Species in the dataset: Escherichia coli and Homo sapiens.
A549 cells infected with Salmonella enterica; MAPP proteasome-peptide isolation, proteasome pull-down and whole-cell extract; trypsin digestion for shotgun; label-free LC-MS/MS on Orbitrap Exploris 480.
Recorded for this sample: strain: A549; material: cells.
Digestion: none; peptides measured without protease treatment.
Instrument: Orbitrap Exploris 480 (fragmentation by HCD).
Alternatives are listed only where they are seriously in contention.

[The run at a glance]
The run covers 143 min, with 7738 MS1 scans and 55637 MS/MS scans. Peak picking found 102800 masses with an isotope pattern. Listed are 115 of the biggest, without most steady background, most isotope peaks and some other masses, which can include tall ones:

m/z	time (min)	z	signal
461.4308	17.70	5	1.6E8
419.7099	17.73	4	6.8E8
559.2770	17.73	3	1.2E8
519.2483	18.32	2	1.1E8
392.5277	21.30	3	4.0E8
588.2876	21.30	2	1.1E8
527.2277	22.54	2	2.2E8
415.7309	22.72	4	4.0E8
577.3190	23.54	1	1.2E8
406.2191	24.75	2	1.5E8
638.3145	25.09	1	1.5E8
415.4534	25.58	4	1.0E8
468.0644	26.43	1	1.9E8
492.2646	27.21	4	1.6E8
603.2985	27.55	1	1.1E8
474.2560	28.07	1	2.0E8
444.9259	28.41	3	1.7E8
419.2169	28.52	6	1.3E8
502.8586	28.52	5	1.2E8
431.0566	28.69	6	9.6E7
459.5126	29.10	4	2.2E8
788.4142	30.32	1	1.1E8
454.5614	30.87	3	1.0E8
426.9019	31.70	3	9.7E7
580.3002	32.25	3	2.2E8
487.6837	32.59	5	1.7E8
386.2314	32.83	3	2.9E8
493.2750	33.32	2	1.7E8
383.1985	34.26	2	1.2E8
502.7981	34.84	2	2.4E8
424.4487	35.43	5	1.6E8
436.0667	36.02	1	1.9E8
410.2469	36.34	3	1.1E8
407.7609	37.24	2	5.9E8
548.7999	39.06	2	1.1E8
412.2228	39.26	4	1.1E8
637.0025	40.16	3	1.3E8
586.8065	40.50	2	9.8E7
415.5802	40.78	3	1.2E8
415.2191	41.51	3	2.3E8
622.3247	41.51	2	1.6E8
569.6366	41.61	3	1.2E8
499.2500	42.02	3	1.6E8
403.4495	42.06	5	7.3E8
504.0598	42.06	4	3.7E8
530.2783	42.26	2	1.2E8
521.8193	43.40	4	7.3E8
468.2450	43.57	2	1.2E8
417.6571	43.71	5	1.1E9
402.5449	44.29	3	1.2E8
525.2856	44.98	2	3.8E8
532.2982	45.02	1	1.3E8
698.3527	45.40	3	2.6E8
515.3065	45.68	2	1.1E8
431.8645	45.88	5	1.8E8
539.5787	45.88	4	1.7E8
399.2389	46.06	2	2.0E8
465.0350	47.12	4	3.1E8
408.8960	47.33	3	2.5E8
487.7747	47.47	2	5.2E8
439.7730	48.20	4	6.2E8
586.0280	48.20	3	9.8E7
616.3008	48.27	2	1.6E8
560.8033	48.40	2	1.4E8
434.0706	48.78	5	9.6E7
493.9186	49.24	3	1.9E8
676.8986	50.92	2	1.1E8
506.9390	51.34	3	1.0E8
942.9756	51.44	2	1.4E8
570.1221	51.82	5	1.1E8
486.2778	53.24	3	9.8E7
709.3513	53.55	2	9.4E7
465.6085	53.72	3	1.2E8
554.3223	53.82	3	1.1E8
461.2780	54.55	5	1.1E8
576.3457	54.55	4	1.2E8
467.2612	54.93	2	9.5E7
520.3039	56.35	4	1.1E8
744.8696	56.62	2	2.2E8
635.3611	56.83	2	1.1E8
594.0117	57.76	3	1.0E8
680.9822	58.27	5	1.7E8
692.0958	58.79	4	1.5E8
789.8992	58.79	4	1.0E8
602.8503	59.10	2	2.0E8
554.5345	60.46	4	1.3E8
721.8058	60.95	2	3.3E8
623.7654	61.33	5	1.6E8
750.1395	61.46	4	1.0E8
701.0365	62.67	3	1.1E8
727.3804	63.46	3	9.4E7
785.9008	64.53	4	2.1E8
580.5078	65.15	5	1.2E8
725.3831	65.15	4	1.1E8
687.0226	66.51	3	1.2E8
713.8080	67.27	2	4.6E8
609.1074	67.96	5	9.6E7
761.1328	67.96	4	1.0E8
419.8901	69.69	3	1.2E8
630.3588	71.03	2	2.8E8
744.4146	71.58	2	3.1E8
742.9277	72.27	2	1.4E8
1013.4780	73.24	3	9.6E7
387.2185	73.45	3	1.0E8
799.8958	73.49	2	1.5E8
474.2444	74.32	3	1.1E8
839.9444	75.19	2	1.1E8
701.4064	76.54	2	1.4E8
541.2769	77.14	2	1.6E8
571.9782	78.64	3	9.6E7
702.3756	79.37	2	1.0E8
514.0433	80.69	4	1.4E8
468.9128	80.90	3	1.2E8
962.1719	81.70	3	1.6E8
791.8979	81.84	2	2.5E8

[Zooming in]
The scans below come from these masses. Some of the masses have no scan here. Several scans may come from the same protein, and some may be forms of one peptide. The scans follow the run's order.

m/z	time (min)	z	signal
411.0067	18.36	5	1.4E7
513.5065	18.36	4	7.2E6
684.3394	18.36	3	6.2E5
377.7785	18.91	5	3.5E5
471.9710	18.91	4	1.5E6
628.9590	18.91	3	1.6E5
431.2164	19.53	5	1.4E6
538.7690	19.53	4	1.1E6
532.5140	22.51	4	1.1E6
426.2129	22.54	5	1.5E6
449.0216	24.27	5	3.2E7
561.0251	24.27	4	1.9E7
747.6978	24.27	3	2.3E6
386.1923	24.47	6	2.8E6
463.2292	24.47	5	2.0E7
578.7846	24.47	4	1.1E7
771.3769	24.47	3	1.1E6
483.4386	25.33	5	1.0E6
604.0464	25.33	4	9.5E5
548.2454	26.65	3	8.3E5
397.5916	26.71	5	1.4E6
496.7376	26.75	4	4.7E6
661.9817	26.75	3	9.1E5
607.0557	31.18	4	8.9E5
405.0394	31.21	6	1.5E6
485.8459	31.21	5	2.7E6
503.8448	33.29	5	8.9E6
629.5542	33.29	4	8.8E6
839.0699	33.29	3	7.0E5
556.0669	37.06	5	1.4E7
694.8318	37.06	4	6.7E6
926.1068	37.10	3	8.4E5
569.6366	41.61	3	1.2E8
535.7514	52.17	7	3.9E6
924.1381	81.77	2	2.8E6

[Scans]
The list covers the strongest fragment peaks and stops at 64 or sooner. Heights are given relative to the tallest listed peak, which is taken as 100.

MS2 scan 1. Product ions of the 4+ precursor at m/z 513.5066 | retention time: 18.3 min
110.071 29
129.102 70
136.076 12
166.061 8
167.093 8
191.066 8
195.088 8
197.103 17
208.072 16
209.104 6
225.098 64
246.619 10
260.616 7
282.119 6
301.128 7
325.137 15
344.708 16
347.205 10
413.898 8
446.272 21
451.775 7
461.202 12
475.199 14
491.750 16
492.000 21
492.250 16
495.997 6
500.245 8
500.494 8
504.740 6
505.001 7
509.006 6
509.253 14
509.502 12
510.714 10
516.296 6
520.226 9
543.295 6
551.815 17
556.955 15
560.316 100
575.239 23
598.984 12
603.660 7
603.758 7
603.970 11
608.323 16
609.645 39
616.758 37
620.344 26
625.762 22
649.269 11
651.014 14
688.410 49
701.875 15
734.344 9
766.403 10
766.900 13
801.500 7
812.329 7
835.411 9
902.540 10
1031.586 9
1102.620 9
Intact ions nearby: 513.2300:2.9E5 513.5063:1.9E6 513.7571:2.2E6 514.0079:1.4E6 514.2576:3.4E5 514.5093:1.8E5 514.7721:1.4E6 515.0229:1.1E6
Best hit: SHGTHEYHAETIKNVRTA [secure]
Source protein: Pyruvate kinase PKM (PKM, P14618)
Fragment matches:
ion	m/z
imm. H	110.071
imm. Y	136.076
int(HG-CO)	167.093
int(HG)	195.088
a2	197.103
int(HA)	209.104
b2	225.098
b5^2+	260.616
b3	282.119
int(YH)	301.128
b6^2+	325.137
y6^2+	344.708
y3	347.205
y11^3+	413.898
y4	446.272
y8^2+	451.775
b8^2+	475.199
y17^4+	491.750
y17^4+ iso1	492.000
y17^4+ iso2	492.250
p-H2O^4+	509.006
p-NH3^4+	509.253
p-NH3^4+ iso1	509.502
b9^2+	510.714
y9^2+	516.296
b5	520.226
y10^2+	551.815
y14^3+	556.955
y5	560.316
b10^2+	575.239
y16^3+	609.645
b11-H2O^2+	616.758
y11^2+	620.344
b11^2+	625.762
b6	649.269
y6	688.410
y12^2+	701.875
y13^2+	766.403
y13^2+ iso1	766.900
y7	801.500
b7	812.329
y8	902.540
y9	1031.586
y10	1102.620

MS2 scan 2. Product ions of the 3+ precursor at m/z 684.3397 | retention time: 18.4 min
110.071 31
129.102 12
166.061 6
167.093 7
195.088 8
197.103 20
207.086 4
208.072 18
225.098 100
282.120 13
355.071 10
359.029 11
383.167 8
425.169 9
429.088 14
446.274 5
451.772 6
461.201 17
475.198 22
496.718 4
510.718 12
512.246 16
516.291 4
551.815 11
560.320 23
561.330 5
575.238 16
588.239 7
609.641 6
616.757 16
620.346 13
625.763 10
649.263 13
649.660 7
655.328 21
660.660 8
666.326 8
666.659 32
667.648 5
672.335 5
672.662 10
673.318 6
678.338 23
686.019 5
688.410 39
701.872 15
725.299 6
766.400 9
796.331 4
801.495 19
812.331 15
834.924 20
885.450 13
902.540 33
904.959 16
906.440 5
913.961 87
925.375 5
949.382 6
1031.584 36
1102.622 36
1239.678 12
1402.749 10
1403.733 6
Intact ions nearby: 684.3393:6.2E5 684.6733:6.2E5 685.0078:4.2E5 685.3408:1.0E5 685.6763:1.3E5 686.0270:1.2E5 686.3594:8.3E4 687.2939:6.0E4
The same neutral mass as scan 1, in a different charge state and at about the same time. Shared peaks include that scan's y9, y9^2+, y10, y10^2+, y11^2+, y12^2+, y13^2+ and y16^3+.
Best hit: SHGTHEYHAETIKNVRTA [secure]
Source protein: Pyruvate kinase PKM (PKM, P14618)
Fragment matches:
ion	m/z
imm. H	110.071
int(HG-CO)	167.093
int(HG)	195.088
a2	197.103
b2-H2O	207.086
b2	225.098
b3	282.120
b4	383.167
y4	446.274
y8^2+	451.772
b8^2+	475.198
b9^2+	510.718
y9^2+	516.291
y10^2+	551.815
y5	560.320
b10^2+	575.238
y16^3+	609.641
b11-H2O^2+	616.757
y11^2+	620.346
b11^2+	625.763
b6	649.263
y17^3+	655.328
p-H2O^3+	678.338
y6	688.410
y12^2+	701.872
y13^2+	766.400
y7	801.495
b7	812.331
y14^2+	834.924
y15^2+	885.450
y8	902.540
y16-H2O^2+	904.959
y16^2+	913.961
b8	949.382
y9	1031.584
y10	1102.622
y11	1239.678
y12	1402.749

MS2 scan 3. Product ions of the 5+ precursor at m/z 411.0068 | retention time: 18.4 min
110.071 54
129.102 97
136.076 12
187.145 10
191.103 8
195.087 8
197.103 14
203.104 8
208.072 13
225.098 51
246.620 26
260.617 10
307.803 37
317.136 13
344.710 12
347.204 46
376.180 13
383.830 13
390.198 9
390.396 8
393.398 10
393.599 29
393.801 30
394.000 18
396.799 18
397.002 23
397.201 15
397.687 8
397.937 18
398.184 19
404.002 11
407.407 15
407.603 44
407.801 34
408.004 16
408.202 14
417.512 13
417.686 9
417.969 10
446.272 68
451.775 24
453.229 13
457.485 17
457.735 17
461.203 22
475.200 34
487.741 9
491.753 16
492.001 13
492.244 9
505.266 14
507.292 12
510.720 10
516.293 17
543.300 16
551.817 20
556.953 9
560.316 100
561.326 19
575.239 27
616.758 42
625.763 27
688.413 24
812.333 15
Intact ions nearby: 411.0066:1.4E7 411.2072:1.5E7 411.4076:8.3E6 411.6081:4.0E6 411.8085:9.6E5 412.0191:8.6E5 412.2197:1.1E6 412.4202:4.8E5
The same neutral mass as scan 1, at another charge and at about the same time. Shared peaks include that scan's y4, y5, y6, y6^2+, y8^2+, y9^2+, y10^2+ and y14^3+.
Best hit: SHGTHEYHAETIKNVRTA [secure]
Source protein: Pyruvate kinase PKM (PKM, P14618)
Fragment matches:
ion	m/z
imm. H	110.071
imm. Y	136.076
y2	191.103
int(HG)	195.087
a2	197.103
b2	225.098
b5^2+	260.617
b8^3+	317.136
y6^2+	344.710
y3	347.204
b10^3+	383.830
y17^5+	393.599
y17^5+ iso1	393.801
y17^5+ iso2	394.000
p-H2O^5+	407.407
p-NH3^5+	407.603
p-NH3^5+ iso1	407.801
p-NH3^5+ iso2	408.004
p-NH3^5+ iso3	408.202
b11^3+	417.512
y4	446.272
y8^2+	451.775
b8^2+	475.200
y9-H2O^2+	507.292
b9^2+	510.720
y9^2+	516.293
y10-NH3^2+	543.300
y10^2+	551.817
y14^3+	556.953
y5	560.316
b10^2+	575.239
b11-H2O^2+	616.758
b11^2+	625.763
y6	688.413
b7	812.333

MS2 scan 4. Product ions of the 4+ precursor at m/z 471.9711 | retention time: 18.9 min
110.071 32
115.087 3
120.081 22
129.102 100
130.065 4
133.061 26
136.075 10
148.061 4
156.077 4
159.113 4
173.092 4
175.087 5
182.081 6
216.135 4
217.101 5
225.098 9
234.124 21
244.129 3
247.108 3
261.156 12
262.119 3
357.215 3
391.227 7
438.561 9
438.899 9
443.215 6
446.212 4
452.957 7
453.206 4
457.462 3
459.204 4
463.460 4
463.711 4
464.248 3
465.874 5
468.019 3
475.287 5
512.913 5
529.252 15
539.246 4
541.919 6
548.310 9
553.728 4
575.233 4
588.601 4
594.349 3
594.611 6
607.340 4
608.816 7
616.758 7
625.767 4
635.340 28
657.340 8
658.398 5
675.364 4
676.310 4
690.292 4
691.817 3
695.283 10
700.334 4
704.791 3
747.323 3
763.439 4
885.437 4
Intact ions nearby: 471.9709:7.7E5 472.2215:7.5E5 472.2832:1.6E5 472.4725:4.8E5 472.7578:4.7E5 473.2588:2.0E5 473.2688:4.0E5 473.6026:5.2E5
Best hit: NFSHGTHEYHAETIKN [probable]
Source protein: Pyruvate kinase PKM (PKM, P14618)
Fragment matches:
ion	m/z
imm. H	110.071
imm. F	120.081
y1	133.061
imm. Y	136.075
a2	234.124
y2-NH3	244.129
y2	261.156
b2	262.119
y3-NH3	357.215
y4	475.287
y13^3+	512.913
y14^3+	541.919
y6	675.364
y12-NH3^2+	691.817
y12^2+	700.334

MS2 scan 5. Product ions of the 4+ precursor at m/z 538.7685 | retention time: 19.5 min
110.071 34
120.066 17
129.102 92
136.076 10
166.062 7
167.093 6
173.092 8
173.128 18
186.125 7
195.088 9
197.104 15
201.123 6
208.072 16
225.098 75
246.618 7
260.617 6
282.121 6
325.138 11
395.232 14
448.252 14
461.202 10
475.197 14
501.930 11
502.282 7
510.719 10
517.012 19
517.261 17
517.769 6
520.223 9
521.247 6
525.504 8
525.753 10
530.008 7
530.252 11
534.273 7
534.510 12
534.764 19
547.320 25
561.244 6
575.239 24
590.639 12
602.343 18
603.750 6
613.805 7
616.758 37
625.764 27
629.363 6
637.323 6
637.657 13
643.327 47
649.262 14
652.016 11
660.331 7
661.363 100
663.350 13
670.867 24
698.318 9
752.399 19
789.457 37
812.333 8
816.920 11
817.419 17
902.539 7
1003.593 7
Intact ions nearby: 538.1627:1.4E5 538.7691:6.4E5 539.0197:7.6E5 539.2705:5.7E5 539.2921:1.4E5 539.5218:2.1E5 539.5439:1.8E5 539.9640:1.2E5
Relative to scan 3, this peptide measures about 101.05 Da heavier. Shared peaks include that scan's b2, b5^2+, b7, b8^2+, b9^2+, b10^2+ and b11^2+. Moved by the same mass, divided by the ion's charge: scan 3's y3 to 448.252 (y4 here), y4 to 547.320 (y5 here), y5 to 661.363 (y6 here), y6 to 789.457 (y7 here), y6^2+ to 395.232 (y7^2+ here).
Best hit: SHGTHEYHAETIKNVRTAT [secure]
Source protein: Pyruvate kinase PKM (PKM, P14618)
Fragment matches:
ion	m/z
imm. H	110.071
y1	120.066
imm. Y	136.076
int(HG-CO)	167.093
y2-H2O	173.092
int(HG)	195.088
a2	197.104
b2	225.098
b5^2+	260.617
b3	282.121
b6^2+	325.138
y7^2+	395.232
y4	448.252
b8^2+	475.197
y13^3+	501.930
b9^2+	510.719
y18^4+	517.012
y18^4+ iso1	517.261
b5	520.223
p-NH3^4+	534.510
p-NH3^4+ iso1	534.764
y5	547.320
b10^2+	575.239
y15^3+	590.639
y11^2+	602.343
b11-H2O^2+	616.758
b11^2+	625.764
y17^3+	643.327
b6	649.262
y6	661.363
y12^2+	670.867
y13^2+	752.399
y7	789.457
b7	812.333
y14^2+	816.920
y14^2+ iso1	817.419
y8	902.539
y9	1003.593

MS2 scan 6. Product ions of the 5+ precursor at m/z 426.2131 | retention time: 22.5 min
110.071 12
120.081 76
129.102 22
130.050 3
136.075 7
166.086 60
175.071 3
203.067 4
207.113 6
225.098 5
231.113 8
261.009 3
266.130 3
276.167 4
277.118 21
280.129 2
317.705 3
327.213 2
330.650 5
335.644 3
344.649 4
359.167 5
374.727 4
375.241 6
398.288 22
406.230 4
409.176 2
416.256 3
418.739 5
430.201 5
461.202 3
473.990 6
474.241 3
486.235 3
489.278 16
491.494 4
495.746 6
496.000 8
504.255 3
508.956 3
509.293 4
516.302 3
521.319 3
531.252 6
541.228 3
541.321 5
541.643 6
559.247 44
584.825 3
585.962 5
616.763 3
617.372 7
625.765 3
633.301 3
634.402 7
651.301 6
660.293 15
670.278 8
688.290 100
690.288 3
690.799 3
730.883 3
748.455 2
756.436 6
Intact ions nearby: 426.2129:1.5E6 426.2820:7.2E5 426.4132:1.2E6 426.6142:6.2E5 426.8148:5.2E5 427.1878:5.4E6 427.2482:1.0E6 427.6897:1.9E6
Best hit: FSHGTHEYHAETIKNVRT [secure]
Source protein: Pyruvate kinase PKM (PKM, P14618)
Fragment matches:
ion	m/z
imm. H	110.071
imm. F	120.081
imm. Y	136.075
a2	207.113
y2	276.167
y3	375.241
y7^2+	416.256
y4	489.278
y9^2+	516.302
y10^2+	584.825
y15^3+	585.962
y5	617.372
b12-H2O^2+	690.288
y12^2+	730.883

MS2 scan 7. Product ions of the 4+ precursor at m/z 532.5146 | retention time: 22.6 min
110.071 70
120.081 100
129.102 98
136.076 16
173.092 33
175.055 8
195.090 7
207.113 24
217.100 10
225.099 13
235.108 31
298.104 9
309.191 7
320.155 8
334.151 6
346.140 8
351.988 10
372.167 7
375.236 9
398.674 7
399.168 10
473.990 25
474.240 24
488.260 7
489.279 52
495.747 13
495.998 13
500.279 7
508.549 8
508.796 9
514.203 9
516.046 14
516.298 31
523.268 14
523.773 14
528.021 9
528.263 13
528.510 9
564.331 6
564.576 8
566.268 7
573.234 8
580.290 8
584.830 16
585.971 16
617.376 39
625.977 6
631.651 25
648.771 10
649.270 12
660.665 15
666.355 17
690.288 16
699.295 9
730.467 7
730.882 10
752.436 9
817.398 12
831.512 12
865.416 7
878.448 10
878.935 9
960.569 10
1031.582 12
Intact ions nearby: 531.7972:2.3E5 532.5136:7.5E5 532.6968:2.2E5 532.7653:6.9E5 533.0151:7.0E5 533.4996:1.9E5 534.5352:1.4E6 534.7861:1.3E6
The same neutral mass as scan 6, in a different charge state and at about the same time. Recurring here: that scan's y3, y4, y5, y9^2+, y10^2+, y12^2+ and y15^3+.
Best hit: FSHGTHEYHAETIKNVRT [secure]
Source protein: Pyruvate kinase PKM (PKM, P14618)
Fragment matches:
ion	m/z
imm. H	110.071
imm. F	120.081
imm. Y	136.076
int(HG)	195.090
a2	207.113
b2-H2O	217.100
int(SH)	225.099
b2	235.108
y5^2+	309.191
b6^2+	334.151
b3	372.167
y3	375.236
b7^2+	398.674
y16^4+	473.990
y16^4+ iso1	474.240
y4	489.279
y17^4+	495.747
y17^4+ iso1	495.998
y9^2+	516.298
p-H2O^4+	528.021
p-NH3^4+	528.263
p-NH3^4+ iso1	528.510
y10^2+	584.830
y15^3+	585.971
y5	617.376
y16^3+	631.651
b11^2+	648.771
b11^2+ iso1	649.270
y17^3+	660.665
y11^2+	666.355
b12-H2O^2+	690.288
b12^2+	699.295
y6	730.467
y12^2+	730.882
y7	831.512
y15^2+	878.448
y9	1031.582

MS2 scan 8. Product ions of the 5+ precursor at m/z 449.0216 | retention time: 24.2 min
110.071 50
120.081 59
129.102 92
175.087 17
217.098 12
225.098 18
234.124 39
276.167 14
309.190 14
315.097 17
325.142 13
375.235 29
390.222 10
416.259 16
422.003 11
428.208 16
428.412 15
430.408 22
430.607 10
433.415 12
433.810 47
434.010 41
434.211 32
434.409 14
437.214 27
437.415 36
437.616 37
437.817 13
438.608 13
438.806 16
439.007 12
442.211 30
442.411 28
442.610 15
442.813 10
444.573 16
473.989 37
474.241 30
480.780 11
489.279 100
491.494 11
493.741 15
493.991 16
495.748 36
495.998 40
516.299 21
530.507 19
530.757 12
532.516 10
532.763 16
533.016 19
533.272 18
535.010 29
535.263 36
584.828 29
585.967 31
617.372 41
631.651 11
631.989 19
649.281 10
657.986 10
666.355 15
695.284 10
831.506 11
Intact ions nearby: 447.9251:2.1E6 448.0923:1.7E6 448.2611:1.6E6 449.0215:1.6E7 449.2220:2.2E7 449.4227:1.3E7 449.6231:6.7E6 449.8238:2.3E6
Against scan 7, the neutral mass is about 114.04 Da heavier. Recurring here: scan 7's y5, y5^2+, y7, y9^2+, y10^2+, y11^2+, y15^3+ and y16^3+.
Best hit: NFSHGTHEYHAETIKNVRT [secure]
Source protein: Pyruvate kinase PKM (PKM, P14618)
Fragment matches:
ion	m/z
imm. H	110.071
imm. F	120.081
a2	234.124
y2	276.167
y5^2+	309.190
y3	375.235
y10^3+	390.222
y7^2+	416.259
y11^3+	444.573
y8^2+	480.780
y4	489.279
y9^2+	516.299
y13^3+	533.272
y10^2+	584.828
y15^3+	585.967
y5	617.372
y16^3+	631.651
y16^3+ iso1	631.989
y11^2+	666.355
y7	831.506

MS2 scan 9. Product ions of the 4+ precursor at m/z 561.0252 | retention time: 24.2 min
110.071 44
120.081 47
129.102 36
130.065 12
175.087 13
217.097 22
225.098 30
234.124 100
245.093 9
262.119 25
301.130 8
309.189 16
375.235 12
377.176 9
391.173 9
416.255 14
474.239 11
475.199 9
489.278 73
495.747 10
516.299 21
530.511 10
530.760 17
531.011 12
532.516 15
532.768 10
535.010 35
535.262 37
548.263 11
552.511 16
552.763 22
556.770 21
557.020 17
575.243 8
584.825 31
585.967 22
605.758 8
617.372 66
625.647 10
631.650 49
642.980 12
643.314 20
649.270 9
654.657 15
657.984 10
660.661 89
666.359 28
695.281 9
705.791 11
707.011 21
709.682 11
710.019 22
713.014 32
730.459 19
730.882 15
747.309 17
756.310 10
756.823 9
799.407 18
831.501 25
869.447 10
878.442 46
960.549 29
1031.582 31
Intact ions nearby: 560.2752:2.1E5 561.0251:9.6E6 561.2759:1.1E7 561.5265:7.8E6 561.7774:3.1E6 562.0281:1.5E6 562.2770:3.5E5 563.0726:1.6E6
Same neutral mass as scan 8, in a different charge state and at about the same time. Shared peaks include that scan's y5^2+, y7, y7^2+, y9^2+, y10^2+, y11^2+, y15^3+ and y16^3+.
Best hit: NFSHGTHEYHAETIKNVRT [secure]
Source protein: Pyruvate kinase PKM (PKM, P14618)
Fragment matches:
ion	m/z
imm. H	110.071
imm. F	120.081
int(SH)	225.098
a2	234.124
b2-NH3	245.093
b2	262.119
int(YH)	301.130
y5^2+	309.189
y3	375.235
b7^2+	391.173
y7^2+	416.255
y4	489.278
y17^4+	495.747
y9^2+	516.299
y18^4+	532.516
y18^4+ iso1	532.768
p-NH3^4+	556.770
p-NH3^4+ iso1	557.020
y10^2+	584.825
y15^3+	585.967
b10^2+	605.758
y5	617.372
y16^3+	631.650
y17^3+	660.661
y11^2+	666.359
b12^2+	705.791
y18^3+	709.682
y18^3+ iso1	710.019
y6	730.459
y12^2+	730.882
b13-H2O^2+	747.309
b13^2+	756.310
y13^2+	799.407
y7	831.501
y15-H2O^2+	869.447
y15^2+	878.442
y8	960.549
y9	1031.582

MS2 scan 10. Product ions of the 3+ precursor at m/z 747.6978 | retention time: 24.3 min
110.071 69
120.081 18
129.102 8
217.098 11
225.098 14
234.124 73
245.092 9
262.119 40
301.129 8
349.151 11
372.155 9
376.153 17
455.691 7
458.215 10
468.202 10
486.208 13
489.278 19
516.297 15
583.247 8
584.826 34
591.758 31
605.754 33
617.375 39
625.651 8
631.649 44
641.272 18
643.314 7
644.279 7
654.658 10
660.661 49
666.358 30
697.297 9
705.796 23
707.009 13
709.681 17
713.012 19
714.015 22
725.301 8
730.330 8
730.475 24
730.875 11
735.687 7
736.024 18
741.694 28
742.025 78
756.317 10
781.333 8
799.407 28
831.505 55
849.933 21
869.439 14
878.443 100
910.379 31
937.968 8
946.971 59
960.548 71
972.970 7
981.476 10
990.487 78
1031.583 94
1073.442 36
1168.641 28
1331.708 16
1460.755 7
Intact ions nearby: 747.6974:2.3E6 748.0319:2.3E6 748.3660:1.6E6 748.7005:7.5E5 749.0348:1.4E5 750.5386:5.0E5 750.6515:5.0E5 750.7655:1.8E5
The same neutral mass as scan 8, at another charge and at about the same time. Shared peaks include scan 8's y4, y5, y7, y9^2+, y10^2+, y11^2+ and y16^3+.
Best hit: NFSHGTHEYHAETIKNVRT [secure]
Source protein: Pyruvate kinase PKM (PKM, P14618)
Fragment matches:
ion	m/z
imm. H	110.071
imm. F	120.081
int(SH)	225.098
a2	234.124
b2-NH3	245.092
b2	262.119
int(YH)	301.129
b3	349.151
b8^2+	455.691
a4	458.215
b4-H2O	468.202
b4	486.208
y4	489.278
y9^2+	516.297
y10^2+	584.826
b10^2+	605.754
y5	617.375
y16^3+	631.649
b11^2+	641.272
b6	644.279
y17^3+	660.661
y11^2+	666.358
b12^2+	705.796
y18^3+	709.681
y12^2+	730.875
p-H2O^3+	741.694
p-NH3^3+	742.025
b13^2+	756.317
b7	781.333
y13^2+	799.407
y7	831.505
y14^2+	849.933
y15-H2O^2+	869.439
y15^2+	878.443
b8	910.379
y16-H2O^2+	937.968
y16^2+	946.971
y8	960.548
y17-H2O^2+	981.476
y17^2+	990.487
y9	1031.583
b9	1073.442
y10	1168.641
y11	1331.708
y12	1460.755

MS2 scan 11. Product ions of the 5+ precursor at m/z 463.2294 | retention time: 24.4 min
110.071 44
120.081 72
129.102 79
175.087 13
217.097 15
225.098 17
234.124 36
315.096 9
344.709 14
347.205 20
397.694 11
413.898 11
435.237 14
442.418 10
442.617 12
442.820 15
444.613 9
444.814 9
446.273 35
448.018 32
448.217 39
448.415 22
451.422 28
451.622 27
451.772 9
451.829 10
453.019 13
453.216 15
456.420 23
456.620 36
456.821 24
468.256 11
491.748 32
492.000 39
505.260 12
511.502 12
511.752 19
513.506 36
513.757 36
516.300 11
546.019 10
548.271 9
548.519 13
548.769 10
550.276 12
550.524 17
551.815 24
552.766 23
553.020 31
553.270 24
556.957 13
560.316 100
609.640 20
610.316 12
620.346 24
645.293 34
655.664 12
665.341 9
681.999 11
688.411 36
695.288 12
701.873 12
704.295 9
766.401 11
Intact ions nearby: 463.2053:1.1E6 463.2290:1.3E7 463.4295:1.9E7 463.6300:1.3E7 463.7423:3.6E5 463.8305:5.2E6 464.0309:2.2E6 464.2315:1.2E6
Compared with scan 9, the neutral mass is about 71.04 Da heavier. Moved by the same mass, divided by the ion's charge: scan 9's y3 to 446.273 (y4 here), y4 to 560.316 (y5 here), y5 to 688.411 (y6 here), y5^2+ to 344.709 (y6^2+ here), y7^2+ to 451.772 (y8^2+ here).
Best hit: NFSHGTHEYHAETIKNVRTA [secure]
Source protein: Pyruvate kinase PKM (PKM, P14618)
Fragment matches:
ion	m/z
imm. H	110.071
imm. F	120.081
a2	234.124
y6^2+	344.709
y3	347.205
y11^3+	413.898
y4	446.273
y8^2+	451.772
y12^3+	468.256
y9^2+	516.300
y10^2+	551.815
y14^3+	556.957
y5	560.316
y16^3+	609.640
y11^2+	620.346
y6	688.411
y12^2+	701.873
y13^2+	766.401

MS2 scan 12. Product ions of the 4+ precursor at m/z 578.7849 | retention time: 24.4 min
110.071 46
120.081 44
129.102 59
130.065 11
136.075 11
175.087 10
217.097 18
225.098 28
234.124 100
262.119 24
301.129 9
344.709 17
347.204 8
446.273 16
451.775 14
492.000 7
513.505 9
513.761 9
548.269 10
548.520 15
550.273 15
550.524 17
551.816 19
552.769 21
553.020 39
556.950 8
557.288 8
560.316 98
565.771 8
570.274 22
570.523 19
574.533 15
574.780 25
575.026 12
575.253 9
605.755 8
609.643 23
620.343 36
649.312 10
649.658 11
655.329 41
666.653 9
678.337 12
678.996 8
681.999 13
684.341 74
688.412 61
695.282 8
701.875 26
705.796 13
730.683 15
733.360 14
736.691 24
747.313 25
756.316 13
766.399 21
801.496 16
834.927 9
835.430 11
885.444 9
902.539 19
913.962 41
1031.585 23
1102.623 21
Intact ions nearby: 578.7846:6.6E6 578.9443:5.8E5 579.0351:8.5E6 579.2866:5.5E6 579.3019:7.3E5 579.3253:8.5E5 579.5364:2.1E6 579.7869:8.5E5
The same neutral mass as scan 11, in a different charge state and at about the same time. Shared peaks include that scan's y6^2+, y8^2+, y10^2+, y11^2+, y12^2+, y13^2+, y14^3+ and y16^3+.
Best hit: NFSHGTHEYHAETIKNVRTA [secure]
Source protein: Pyruvate kinase PKM (PKM, P14618)
Fragment matches:
ion	m/z
imm. H	110.071
imm. F	120.081
imm. Y	136.075
int(SH)	225.098
a2	234.124
b2	262.119
int(YH)	301.129
y6^2+	344.709
y3	347.204
y4	446.273
y8^2+	451.775
y18^4+	513.505
y18^4+ iso1	513.761
y19^4+	550.273
y19^4+ iso1	550.524
y10^2+	551.816
y14^3+	556.950
y14^3+ iso1	557.288
y5	560.316
p-NH3^4+	574.533
p-NH3^4+ iso1	574.780
p-NH3^4+ iso2	575.026
b10^2+	605.755
y16^3+	609.643
y11^2+	620.343
y17^3+	655.329
y18^3+	684.341
y6	688.412
y12^2+	701.875
b12^2+	705.796
y19^3+	733.360
b13-H2O^2+	747.313
b13^2+	756.316
y13^2+	766.399
y7	801.496
y14^2+	834.927
y14^2+ iso1	835.430
y15^2+	885.444
y8	902.539
y16^2+	913.962
y9	1031.585
y10	1102.623

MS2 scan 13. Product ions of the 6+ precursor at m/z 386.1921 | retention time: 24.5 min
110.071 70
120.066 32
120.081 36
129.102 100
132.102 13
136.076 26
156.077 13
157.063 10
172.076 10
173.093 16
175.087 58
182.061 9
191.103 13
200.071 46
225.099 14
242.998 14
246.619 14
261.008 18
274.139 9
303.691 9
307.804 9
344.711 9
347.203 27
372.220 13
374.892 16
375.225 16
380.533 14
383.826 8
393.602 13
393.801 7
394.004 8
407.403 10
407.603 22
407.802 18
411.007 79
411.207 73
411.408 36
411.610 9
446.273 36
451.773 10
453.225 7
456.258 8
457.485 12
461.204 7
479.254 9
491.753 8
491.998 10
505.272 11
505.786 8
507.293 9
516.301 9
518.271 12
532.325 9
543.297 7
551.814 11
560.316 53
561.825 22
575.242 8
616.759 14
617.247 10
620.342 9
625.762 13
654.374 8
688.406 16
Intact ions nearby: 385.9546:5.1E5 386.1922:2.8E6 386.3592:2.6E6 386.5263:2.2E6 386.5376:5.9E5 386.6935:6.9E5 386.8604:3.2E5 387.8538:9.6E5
The same neutral mass as scan 12, at another charge and at about the same time. Recurring here: that scan's y3, y4, y5, y6, y6^2+, y8^2+, y10^2+ and y11^2+.
Best hit: NFSHGTHEYHAETIKNVRTA [probable]
Source protein: Pyruvate kinase PKM (PKM, P14618)
Fragment matches:
ion	m/z
imm. H	110.071
imm. F	120.081
imm. Y	136.076
y2-H2O	173.093
y2	191.103
y6^2+	344.711
y3	347.203
y4	446.273
y8^2+	451.773
y9-H2O^2+	507.293
y9^2+	516.301
y5-NH3	543.297
y10^2+	551.814
y5	560.316
y11^2+	620.342
y6	688.406

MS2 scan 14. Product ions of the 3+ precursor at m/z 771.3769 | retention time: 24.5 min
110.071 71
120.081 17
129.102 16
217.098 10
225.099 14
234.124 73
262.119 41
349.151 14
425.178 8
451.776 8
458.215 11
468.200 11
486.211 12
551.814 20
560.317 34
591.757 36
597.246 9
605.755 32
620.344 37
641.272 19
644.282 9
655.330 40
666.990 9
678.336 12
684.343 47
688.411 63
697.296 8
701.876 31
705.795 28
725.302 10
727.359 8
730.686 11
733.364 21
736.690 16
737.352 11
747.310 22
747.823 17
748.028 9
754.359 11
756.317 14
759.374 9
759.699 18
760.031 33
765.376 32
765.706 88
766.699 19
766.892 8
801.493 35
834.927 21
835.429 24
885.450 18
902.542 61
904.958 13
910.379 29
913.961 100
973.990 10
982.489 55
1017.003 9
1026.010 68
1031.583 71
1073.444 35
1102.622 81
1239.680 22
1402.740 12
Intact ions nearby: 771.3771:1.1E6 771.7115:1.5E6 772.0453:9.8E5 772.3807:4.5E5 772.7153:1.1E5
The same neutral mass as scan 13, in a different charge state and at about the same time. Recurring here: that scan's y5, y6, y8^2+, y10^2+ and y11^2+.
Best hit: NFSHGTHEYHAETIKNVRTA [secure]
Source protein: Pyruvate kinase PKM (PKM, P14618)
Fragment matches:
ion	m/z
imm. H	110.071
imm. F	120.081
int(SH)	225.099
a2	234.124
b2	262.119
b3	349.151
int(GTHE)	425.178
y8^2+	451.776
a4	458.215
b4-H2O	468.200
b4	486.211
y10^2+	551.814
y5	560.317
b10-NH3^2+	597.246
b10^2+	605.755
y11^2+	620.344
b11^2+	641.272
b6	644.282
y17^3+	655.330
y18^3+	684.343
y6	688.411
y12^2+	701.876
b12^2+	705.795
y19^3+	733.364
b13-H2O^2+	747.310
b13^2+	756.317
p-H2O^3+	765.376
p-NH3^3+	765.706
y7	801.493
y14^2+	834.927
y14^2+ iso1	835.429
y15^2+	885.450
y8	902.542
y16-H2O^2+	904.958
b8	910.379
y16^2+	913.961
y17^2+	982.489
y18-H2O^2+	1017.003
y18^2+	1026.010
y9	1031.583
b9	1073.444
y10	1102.622
y11	1239.680
y12	1402.740

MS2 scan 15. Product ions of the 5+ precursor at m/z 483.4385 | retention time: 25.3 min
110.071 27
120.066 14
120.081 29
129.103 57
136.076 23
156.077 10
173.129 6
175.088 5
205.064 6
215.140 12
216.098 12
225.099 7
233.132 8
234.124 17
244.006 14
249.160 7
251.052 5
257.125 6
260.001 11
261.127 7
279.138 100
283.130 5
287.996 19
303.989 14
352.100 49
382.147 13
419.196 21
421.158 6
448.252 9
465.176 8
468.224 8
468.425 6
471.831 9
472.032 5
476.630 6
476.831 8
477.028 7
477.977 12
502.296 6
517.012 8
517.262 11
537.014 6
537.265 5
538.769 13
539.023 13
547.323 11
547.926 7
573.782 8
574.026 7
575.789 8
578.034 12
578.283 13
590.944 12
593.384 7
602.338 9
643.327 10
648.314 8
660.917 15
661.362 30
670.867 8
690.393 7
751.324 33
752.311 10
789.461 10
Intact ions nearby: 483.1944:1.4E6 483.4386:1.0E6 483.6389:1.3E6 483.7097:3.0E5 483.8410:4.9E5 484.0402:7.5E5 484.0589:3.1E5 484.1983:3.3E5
Against scan 11, this peptide measures about 101.05 Da heavier. Moved by the same mass, divided by the ion's charge: that scan's y3 to 448.252 (y4 here), y4 to 547.323 (y5 here), y5 to 661.362 (y6 here), y6 to 789.461 (y7 here), y8^2+ to 502.296 (y9^2+ here).
Best hit: NFSHGTHEYHAETIKNVRTAT [probable]
Source protein: Pyruvate kinase PKM (PKM, P14618)
Fragment matches:
ion	m/z
imm. H	110.071
y1	120.066
imm. F	120.081
imm. Y	136.076
a2	234.124
y4	448.252
y9^2+	502.296
y5	547.323
y11^2+	602.338
y17^3+	643.327
y6	661.362
y12^2+	670.867
y7	789.461

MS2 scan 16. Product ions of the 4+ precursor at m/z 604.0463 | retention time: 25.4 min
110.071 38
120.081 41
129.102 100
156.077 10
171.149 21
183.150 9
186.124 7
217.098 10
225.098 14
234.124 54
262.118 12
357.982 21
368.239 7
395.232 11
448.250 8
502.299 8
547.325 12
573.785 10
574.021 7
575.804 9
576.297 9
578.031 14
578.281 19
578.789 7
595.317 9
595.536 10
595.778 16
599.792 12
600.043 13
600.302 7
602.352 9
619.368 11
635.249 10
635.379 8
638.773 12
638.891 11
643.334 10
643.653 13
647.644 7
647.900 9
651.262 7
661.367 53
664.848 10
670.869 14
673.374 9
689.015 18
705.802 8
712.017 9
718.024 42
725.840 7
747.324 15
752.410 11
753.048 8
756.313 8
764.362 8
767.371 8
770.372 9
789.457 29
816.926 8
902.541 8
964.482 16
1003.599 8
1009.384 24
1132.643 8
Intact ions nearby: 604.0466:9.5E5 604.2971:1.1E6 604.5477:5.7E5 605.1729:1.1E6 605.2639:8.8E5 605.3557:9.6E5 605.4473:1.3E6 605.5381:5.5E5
Same neutral mass as scan 15, at another charge and at about the same time. Shared peaks include that scan's y4, y5, y6, y7, y9^2+, y12^2+ and y17^3+.
Best hit: NFSHGTHEYHAETIKNVRTAT [secure]
Source protein: Pyruvate kinase PKM (PKM, P14618)
Fragment matches:
ion	m/z
imm. H	110.071
imm. F	120.081
int(SH)	225.098
a2	234.124
b2	262.118
y7^2+	395.232
y4	448.250
y9^2+	502.299
y5	547.325
p-NH3^4+	599.792
p-NH3^4+ iso1	600.043
y17^3+	643.334
y6	661.367
y12^2+	670.869
y18^3+	689.015
b12^2+	705.802
y19^3+	718.024
b13-H2O^2+	747.324
y13^2+	752.410
b13^2+	756.313
y7	789.457
y14^2+	816.926
y8	902.541
y17^2+	964.482
y9	1003.599
y10	1132.643

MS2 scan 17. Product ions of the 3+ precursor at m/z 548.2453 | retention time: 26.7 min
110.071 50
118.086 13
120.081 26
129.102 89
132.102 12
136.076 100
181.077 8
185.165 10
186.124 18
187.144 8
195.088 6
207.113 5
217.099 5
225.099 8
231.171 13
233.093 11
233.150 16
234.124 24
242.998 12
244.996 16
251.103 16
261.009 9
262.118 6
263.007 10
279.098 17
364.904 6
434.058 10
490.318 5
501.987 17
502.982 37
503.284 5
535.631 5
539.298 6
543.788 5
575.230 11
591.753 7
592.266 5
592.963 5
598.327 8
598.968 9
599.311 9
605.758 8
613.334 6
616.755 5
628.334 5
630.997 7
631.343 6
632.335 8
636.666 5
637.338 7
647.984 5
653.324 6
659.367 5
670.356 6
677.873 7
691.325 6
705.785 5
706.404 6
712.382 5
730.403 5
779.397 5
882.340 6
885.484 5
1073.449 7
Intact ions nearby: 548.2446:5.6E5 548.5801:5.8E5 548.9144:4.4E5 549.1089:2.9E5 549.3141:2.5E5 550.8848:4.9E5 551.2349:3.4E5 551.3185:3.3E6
Compared with scan 10, the neutral mass is about 598.36 Da lighter. Recurring here: that scan's b2, b9, b10^2+ and b12^2+. Shifted by that mass: scan 10's y7 to 233.150 (y2 here).
Best hit: NFSHGTHEYHAETI [favoured]
Source protein: Pyruvate kinase PKM (PKM, P14618), if the peptide is right
Fragment matches:
ion	m/z
imm. H	110.071
imm. F	120.081
y1	132.102
imm. Y	136.076
y2	233.150
a2	234.124
b2	262.118
b10^2+	605.758
b12^2+	705.785
b9	1073.449

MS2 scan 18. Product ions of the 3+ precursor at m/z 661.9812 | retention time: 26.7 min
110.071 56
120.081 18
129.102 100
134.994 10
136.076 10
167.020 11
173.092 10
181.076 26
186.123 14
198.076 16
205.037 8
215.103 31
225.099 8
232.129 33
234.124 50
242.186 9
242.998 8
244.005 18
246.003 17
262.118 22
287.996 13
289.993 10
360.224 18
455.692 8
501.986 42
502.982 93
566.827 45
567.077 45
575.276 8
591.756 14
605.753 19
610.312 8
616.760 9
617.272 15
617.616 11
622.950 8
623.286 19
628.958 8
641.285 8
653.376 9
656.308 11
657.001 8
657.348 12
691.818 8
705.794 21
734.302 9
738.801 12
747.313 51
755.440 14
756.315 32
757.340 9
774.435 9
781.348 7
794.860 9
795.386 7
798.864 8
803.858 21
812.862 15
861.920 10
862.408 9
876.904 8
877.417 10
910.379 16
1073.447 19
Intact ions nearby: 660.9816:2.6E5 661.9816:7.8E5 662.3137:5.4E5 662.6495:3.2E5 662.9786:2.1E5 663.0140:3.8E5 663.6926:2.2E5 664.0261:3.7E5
Relative to scan 4, the neutral mass is about 99.07 Da heavier. Recurring here: that scan's b2. Shifted by that mass: that scan's y1 to 232.129 (y2 here), y2 to 360.224 (y3 here), y6 to 774.435 (y7 here).
Best hit: NFSHGTHEYHAETIKNV [secure]
Source protein: Pyruvate kinase PKM (PKM, P14618)
Fragment matches:
ion	m/z
imm. H	110.071
imm. F	120.081
imm. Y	136.076
y2-NH3	215.103
int(SH)	225.099
y2	232.129
a2	234.124
int(IK)	242.186
b2	262.118
y3	360.224
b8^2+	455.692
b10^2+	605.753
p-NH3^3+	656.308
b12^2+	705.794
b13-H2O^2+	747.313
b13^2+	756.315
y7	774.435
b7	781.348
b14-H2O^2+	803.858
b14^2+	812.862
y15^2+	861.920
b15^2+	876.904
b8	910.379
b9	1073.447

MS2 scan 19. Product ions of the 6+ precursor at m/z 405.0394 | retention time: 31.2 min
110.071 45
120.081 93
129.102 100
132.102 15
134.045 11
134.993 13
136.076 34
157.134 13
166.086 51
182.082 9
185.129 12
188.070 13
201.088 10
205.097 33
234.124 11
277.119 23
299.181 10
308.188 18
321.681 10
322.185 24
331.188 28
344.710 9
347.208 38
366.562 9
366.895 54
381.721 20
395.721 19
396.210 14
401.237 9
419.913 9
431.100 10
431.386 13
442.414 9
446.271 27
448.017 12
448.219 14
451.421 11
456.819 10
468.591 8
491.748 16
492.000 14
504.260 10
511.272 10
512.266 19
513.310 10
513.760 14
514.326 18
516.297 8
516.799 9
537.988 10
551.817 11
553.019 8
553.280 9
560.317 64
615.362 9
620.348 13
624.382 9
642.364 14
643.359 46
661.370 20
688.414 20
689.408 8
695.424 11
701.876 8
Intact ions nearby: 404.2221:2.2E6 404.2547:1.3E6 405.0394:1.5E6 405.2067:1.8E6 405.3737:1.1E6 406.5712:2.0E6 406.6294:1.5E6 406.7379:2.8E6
Relative to scan 11, this peptide measures about 113.08 Da heavier. Shared peaks include scan 11's y4, y5, y6, y6^2+, y9^2+, y10^2+, y11^2+ and y12^2+.
Best hit: LNFSHGTHEYHAETIKNVRTA [probable]
Source protein: Pyruvate kinase PKM (PKM, P14618)
Fragment matches:
ion	m/z
imm. H	110.071
imm. F	120.081
imm. Y	136.076
y6^2+	344.710
y3	347.208
y4	446.271
y13^3+	511.272
y9^2+	516.297
y9^2+ iso1	516.799
y10^2+	551.817
y5	560.317
y11^2+	620.348
y6	688.414
y12^2+	701.876

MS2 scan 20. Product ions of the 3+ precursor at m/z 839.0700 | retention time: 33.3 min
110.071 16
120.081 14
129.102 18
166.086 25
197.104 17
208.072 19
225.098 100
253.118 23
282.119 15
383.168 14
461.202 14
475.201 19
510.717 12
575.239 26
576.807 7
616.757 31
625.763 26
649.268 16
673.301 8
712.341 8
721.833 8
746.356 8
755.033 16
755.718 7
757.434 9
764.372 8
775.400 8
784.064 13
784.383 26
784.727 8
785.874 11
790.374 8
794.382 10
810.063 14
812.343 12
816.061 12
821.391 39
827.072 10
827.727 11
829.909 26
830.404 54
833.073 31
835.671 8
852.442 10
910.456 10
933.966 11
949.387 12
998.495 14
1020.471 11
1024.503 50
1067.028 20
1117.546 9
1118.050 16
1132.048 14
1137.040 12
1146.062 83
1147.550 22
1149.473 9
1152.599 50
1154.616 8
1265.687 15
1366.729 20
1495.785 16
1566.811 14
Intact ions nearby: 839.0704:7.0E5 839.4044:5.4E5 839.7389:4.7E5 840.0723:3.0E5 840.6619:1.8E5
Compared with scan 5, this peptide measures about 363.14 Da heavier. The peaks in common include that scan's b2, b3, b6, b7, b8^2+, b9^2+, b10^2+ and b11^2+. Shifted by that mass, divided by the ion's charge: scan 5's y5 to 910.456 (y8 here), y6 to 1024.503 (y9 here), y7 to 1152.599 (y10 here), y7^2+ to 576.807 (y10^2+ here), y8 to 1265.687 (y11 here).
Best hit: SHGTHEYHAETIKNVRTATESF [secure]
Source protein: Pyruvate kinase PKM (PKM, P14618)
Fragment matches:
ion	m/z
imm. H	110.071
imm. F	120.081
y1	166.086
a2	197.104
b2	225.098
y2	253.118
b3	282.119
b4	383.168
b8^2+	475.201
b9^2+	510.717
b10^2+	575.239
y10^2+	576.807
b11-H2O^2+	616.757
b11^2+	625.763
b6	649.268
b12-H2O^2+	673.301
b13^2+	746.356
y20^3+	764.372
y14-NH3^2+	775.400
y21^3+	810.063
b7	812.343
p-H2O^3+	833.073
y15^2+	852.442
y8	910.456
y16^2+	933.966
b8	949.387
y17^2+	998.495
y9	1024.503
y18^2+	1067.028
y19^2+	1117.546
y19^2+ iso1	1118.050
b20^2+	1132.048
y20-H2O^2+	1137.040
y20^2+	1146.062
b10	1149.473
y10	1152.599
y11	1265.687
y12	1366.729
y13	1495.785
y14	1566.811

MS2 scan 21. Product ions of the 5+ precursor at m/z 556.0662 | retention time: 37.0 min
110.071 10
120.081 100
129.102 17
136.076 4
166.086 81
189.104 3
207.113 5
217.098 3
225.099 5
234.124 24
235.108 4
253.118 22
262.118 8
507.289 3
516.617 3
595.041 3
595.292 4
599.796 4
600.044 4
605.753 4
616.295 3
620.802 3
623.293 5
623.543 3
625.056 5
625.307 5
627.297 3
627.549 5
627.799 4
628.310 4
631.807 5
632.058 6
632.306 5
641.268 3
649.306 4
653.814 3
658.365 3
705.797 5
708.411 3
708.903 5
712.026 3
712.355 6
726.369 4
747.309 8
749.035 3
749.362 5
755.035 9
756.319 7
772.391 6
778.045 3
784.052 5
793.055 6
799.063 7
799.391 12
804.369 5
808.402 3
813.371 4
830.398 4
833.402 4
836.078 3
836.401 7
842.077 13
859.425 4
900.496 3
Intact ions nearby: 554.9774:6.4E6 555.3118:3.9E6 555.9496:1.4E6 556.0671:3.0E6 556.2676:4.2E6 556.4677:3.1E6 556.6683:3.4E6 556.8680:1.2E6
Against scan 20, this peptide measures about 261.11 Da heavier. Shared peaks include that scan's y1 and y2. Moved by the same mass, divided by the ion's charge: that scan's b8^2+ to 605.753 (b10^2+ here), b9^2+ to 641.268 (b11^2+ here), b10^2+ to 705.797 (b12^2+ here), b11^2+ to 756.319 (b13^2+ here).
Best hit: NFSHGTHEYHAETIKNVRTATESF [probable]
Source protein: Pyruvate kinase PKM (PKM, P14618)
Fragment matches:
ion	m/z
imm. H	110.071
imm. F	120.081
imm. Y	136.076
y1	166.086
int(SH)	225.099
a2	234.124
y2-H2O	235.108
y2	253.118
b2	262.118
b10^2+	605.753
b11^2+	641.268
b12^2+	705.797
b13-H2O^2+	747.309
b13^2+	756.319
b21^3+	799.063
b21^3+ iso1	799.391
b22^3+	842.077

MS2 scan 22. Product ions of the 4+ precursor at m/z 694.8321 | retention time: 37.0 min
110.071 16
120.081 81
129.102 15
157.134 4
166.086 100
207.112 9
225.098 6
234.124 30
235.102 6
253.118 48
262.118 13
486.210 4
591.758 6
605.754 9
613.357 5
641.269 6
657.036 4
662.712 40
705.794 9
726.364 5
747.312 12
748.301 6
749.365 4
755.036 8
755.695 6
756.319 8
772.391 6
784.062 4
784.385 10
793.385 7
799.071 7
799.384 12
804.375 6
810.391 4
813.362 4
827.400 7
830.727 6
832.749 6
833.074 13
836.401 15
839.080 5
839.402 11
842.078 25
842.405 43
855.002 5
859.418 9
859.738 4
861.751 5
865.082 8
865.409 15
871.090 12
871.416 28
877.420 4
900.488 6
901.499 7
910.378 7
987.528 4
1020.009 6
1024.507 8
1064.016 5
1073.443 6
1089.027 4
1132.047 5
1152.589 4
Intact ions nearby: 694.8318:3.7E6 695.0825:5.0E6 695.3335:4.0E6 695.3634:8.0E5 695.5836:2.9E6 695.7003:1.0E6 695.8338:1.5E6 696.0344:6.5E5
Same neutral mass as scan 21, at another charge and at about the same time. The peaks in common include that scan's b2, b10^2+, b11^2+, b12^2+, b13^2+, b22^3+, y1 and y2.
Best hit: NFSHGTHEYHAETIKNVRTATESF [secure]
Source protein: Pyruvate kinase PKM (PKM, P14618)
Fragment matches:
ion	m/z
imm. H	110.071
imm. F	120.081
y1	166.086
int(SH)	225.098
a2	234.124
y2	253.118
b2	262.118
b4	486.210
b10^2+	605.754
b11^2+	641.269
b12^2+	705.794
b13-H2O^2+	747.312
b13^2+	756.319
y7-H2O	793.385
b22^3+	842.078
b22^3+ iso1	842.405
b23^3+	871.090
b8	910.378
y9	1024.507
b9	1073.443
y10	1152.589

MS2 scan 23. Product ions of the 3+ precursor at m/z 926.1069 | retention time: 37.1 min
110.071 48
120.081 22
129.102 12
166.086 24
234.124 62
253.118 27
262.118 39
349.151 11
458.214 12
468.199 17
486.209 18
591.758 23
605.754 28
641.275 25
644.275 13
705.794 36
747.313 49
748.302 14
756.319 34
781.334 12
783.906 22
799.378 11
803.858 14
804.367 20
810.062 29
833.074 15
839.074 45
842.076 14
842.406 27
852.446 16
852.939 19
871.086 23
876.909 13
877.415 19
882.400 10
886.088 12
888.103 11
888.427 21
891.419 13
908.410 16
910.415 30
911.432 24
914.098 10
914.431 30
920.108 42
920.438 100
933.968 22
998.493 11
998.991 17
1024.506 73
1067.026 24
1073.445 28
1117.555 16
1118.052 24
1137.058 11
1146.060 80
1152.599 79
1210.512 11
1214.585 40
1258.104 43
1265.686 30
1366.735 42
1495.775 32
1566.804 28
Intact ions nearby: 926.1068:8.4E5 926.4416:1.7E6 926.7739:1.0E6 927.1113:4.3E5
Same neutral mass as scan 22, at another charge and at about the same time. Shared peaks include scan 22's b10^2+, b11^2+, b12^2+, b13^2+, y1, y2, y9 and y10.
Best hit: NFSHGTHEYHAETIKNVRTATESF [secure]
Source protein: Pyruvate kinase PKM (PKM, P14618)
Fragment matches:
ion	m/z
imm. H	110.071
imm. F	120.081
y1	166.086
a2	234.124
y2	253.118
b2	262.118
b3	349.151
a4	458.214
b4-H2O	468.199
b4	486.209
b10^2+	605.754
b11^2+	641.275
b6	644.275
b12^2+	705.794
b13-H2O^2+	747.313
b13^2+	756.319
b7	781.334
y14^2+	783.906
b14-H2O^2+	803.858
b14-H2O^2+ iso1	804.367
y21^3+	810.062
y22^3+	839.074
y15^2+	852.446
b15^2+	876.909
b15^2+ iso1	877.415
p-H2O^3+	920.108
p-NH3^3+	920.438
y16^2+	933.968
y17^2+	998.493
y17^2+ iso1	998.991
y9	1024.506
y18^2+	1067.026
b9	1073.445
y19^2+	1117.555
y19^2+ iso1	1118.052
y20-H2O^2+	1137.058
y20^2+	1146.060
y10	1152.599
b10	1210.512
y21^2+	1214.585
y22^2+	1258.104
y11	1265.686
y12	1366.735
y13	1495.775
y14	1566.804

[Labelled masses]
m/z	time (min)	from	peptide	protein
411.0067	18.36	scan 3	SHGTHEYHAETIKNVRTA	PKM
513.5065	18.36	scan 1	SHGTHEYHAETIKNVRTA	PKM
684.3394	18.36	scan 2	SHGTHEYHAETIKNVRTA	PKM
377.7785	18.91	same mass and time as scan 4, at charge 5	NFSHGTHEYHAETIKN	PKM
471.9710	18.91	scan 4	NFSHGTHEYHAETIKN	PKM
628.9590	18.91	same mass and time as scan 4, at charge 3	NFSHGTHEYHAETIKN	PKM
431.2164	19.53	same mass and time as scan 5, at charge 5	SHGTHEYHAETIKNVRTAT	PKM
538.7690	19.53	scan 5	SHGTHEYHAETIKNVRTAT	PKM
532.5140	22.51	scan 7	FSHGTHEYHAETIKNVRT	PKM
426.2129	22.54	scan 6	FSHGTHEYHAETIKNVRT	PKM
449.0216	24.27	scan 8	NFSHGTHEYHAETIKNVRT	PKM
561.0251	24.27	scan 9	NFSHGTHEYHAETIKNVRT	PKM
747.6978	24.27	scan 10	NFSHGTHEYHAETIKNVRT	PKM
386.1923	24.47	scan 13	NFSHGTHEYHAETIKNVRTA	PKM
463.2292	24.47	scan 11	NFSHGTHEYHAETIKNVRTA	PKM
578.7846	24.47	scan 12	NFSHGTHEYHAETIKNVRTA	PKM
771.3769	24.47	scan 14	NFSHGTHEYHAETIKNVRTA	PKM
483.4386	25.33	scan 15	NFSHGTHEYHAETIKNVRTAT	PKM
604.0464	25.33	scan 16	NFSHGTHEYHAETIKNVRTAT	PKM
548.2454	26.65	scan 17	NFSHGTHEYHAETI (uncertain)	PKM, if the peptide is right
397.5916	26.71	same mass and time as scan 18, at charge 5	NFSHGTHEYHAETIKNV	PKM
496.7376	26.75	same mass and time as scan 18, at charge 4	NFSHGTHEYHAETIKNV	PKM
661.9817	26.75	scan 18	NFSHGTHEYHAETIKNV	PKM
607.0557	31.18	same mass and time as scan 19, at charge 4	LNFSHGTHEYHAETIKNVRTA	PKM
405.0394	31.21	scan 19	LNFSHGTHEYHAETIKNVRTA	PKM
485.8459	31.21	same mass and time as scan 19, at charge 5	LNFSHGTHEYHAETIKNVRTA	PKM
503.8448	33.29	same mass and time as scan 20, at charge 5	SHGTHEYHAETIKNVRTATESF	PKM
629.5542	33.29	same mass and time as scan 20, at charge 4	SHGTHEYHAETIKNVRTATESF	PKM
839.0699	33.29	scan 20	SHGTHEYHAETIKNVRTATESF	PKM
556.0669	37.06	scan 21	NFSHGTHEYHAETIKNVRTATESF	PKM
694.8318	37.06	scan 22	NFSHGTHEYHAETIKNVRTATESF	PKM
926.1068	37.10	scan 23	NFSHGTHEYHAETIKNVRTATESF	PKM
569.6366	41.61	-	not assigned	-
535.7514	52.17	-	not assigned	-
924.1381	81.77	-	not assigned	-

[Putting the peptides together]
- Scans 1, 2, 3, 4, 5, 6, 7, 8, 9, 10, 11, 12, 13, 14, 15, 16, 18, 19, 20, 21, 22 and 23: 11 peptides of Pyruvate kinase PKM (PKM, P14618). These scans cover residues 74-98 of its 531 residues. Scan 17 may belong here too.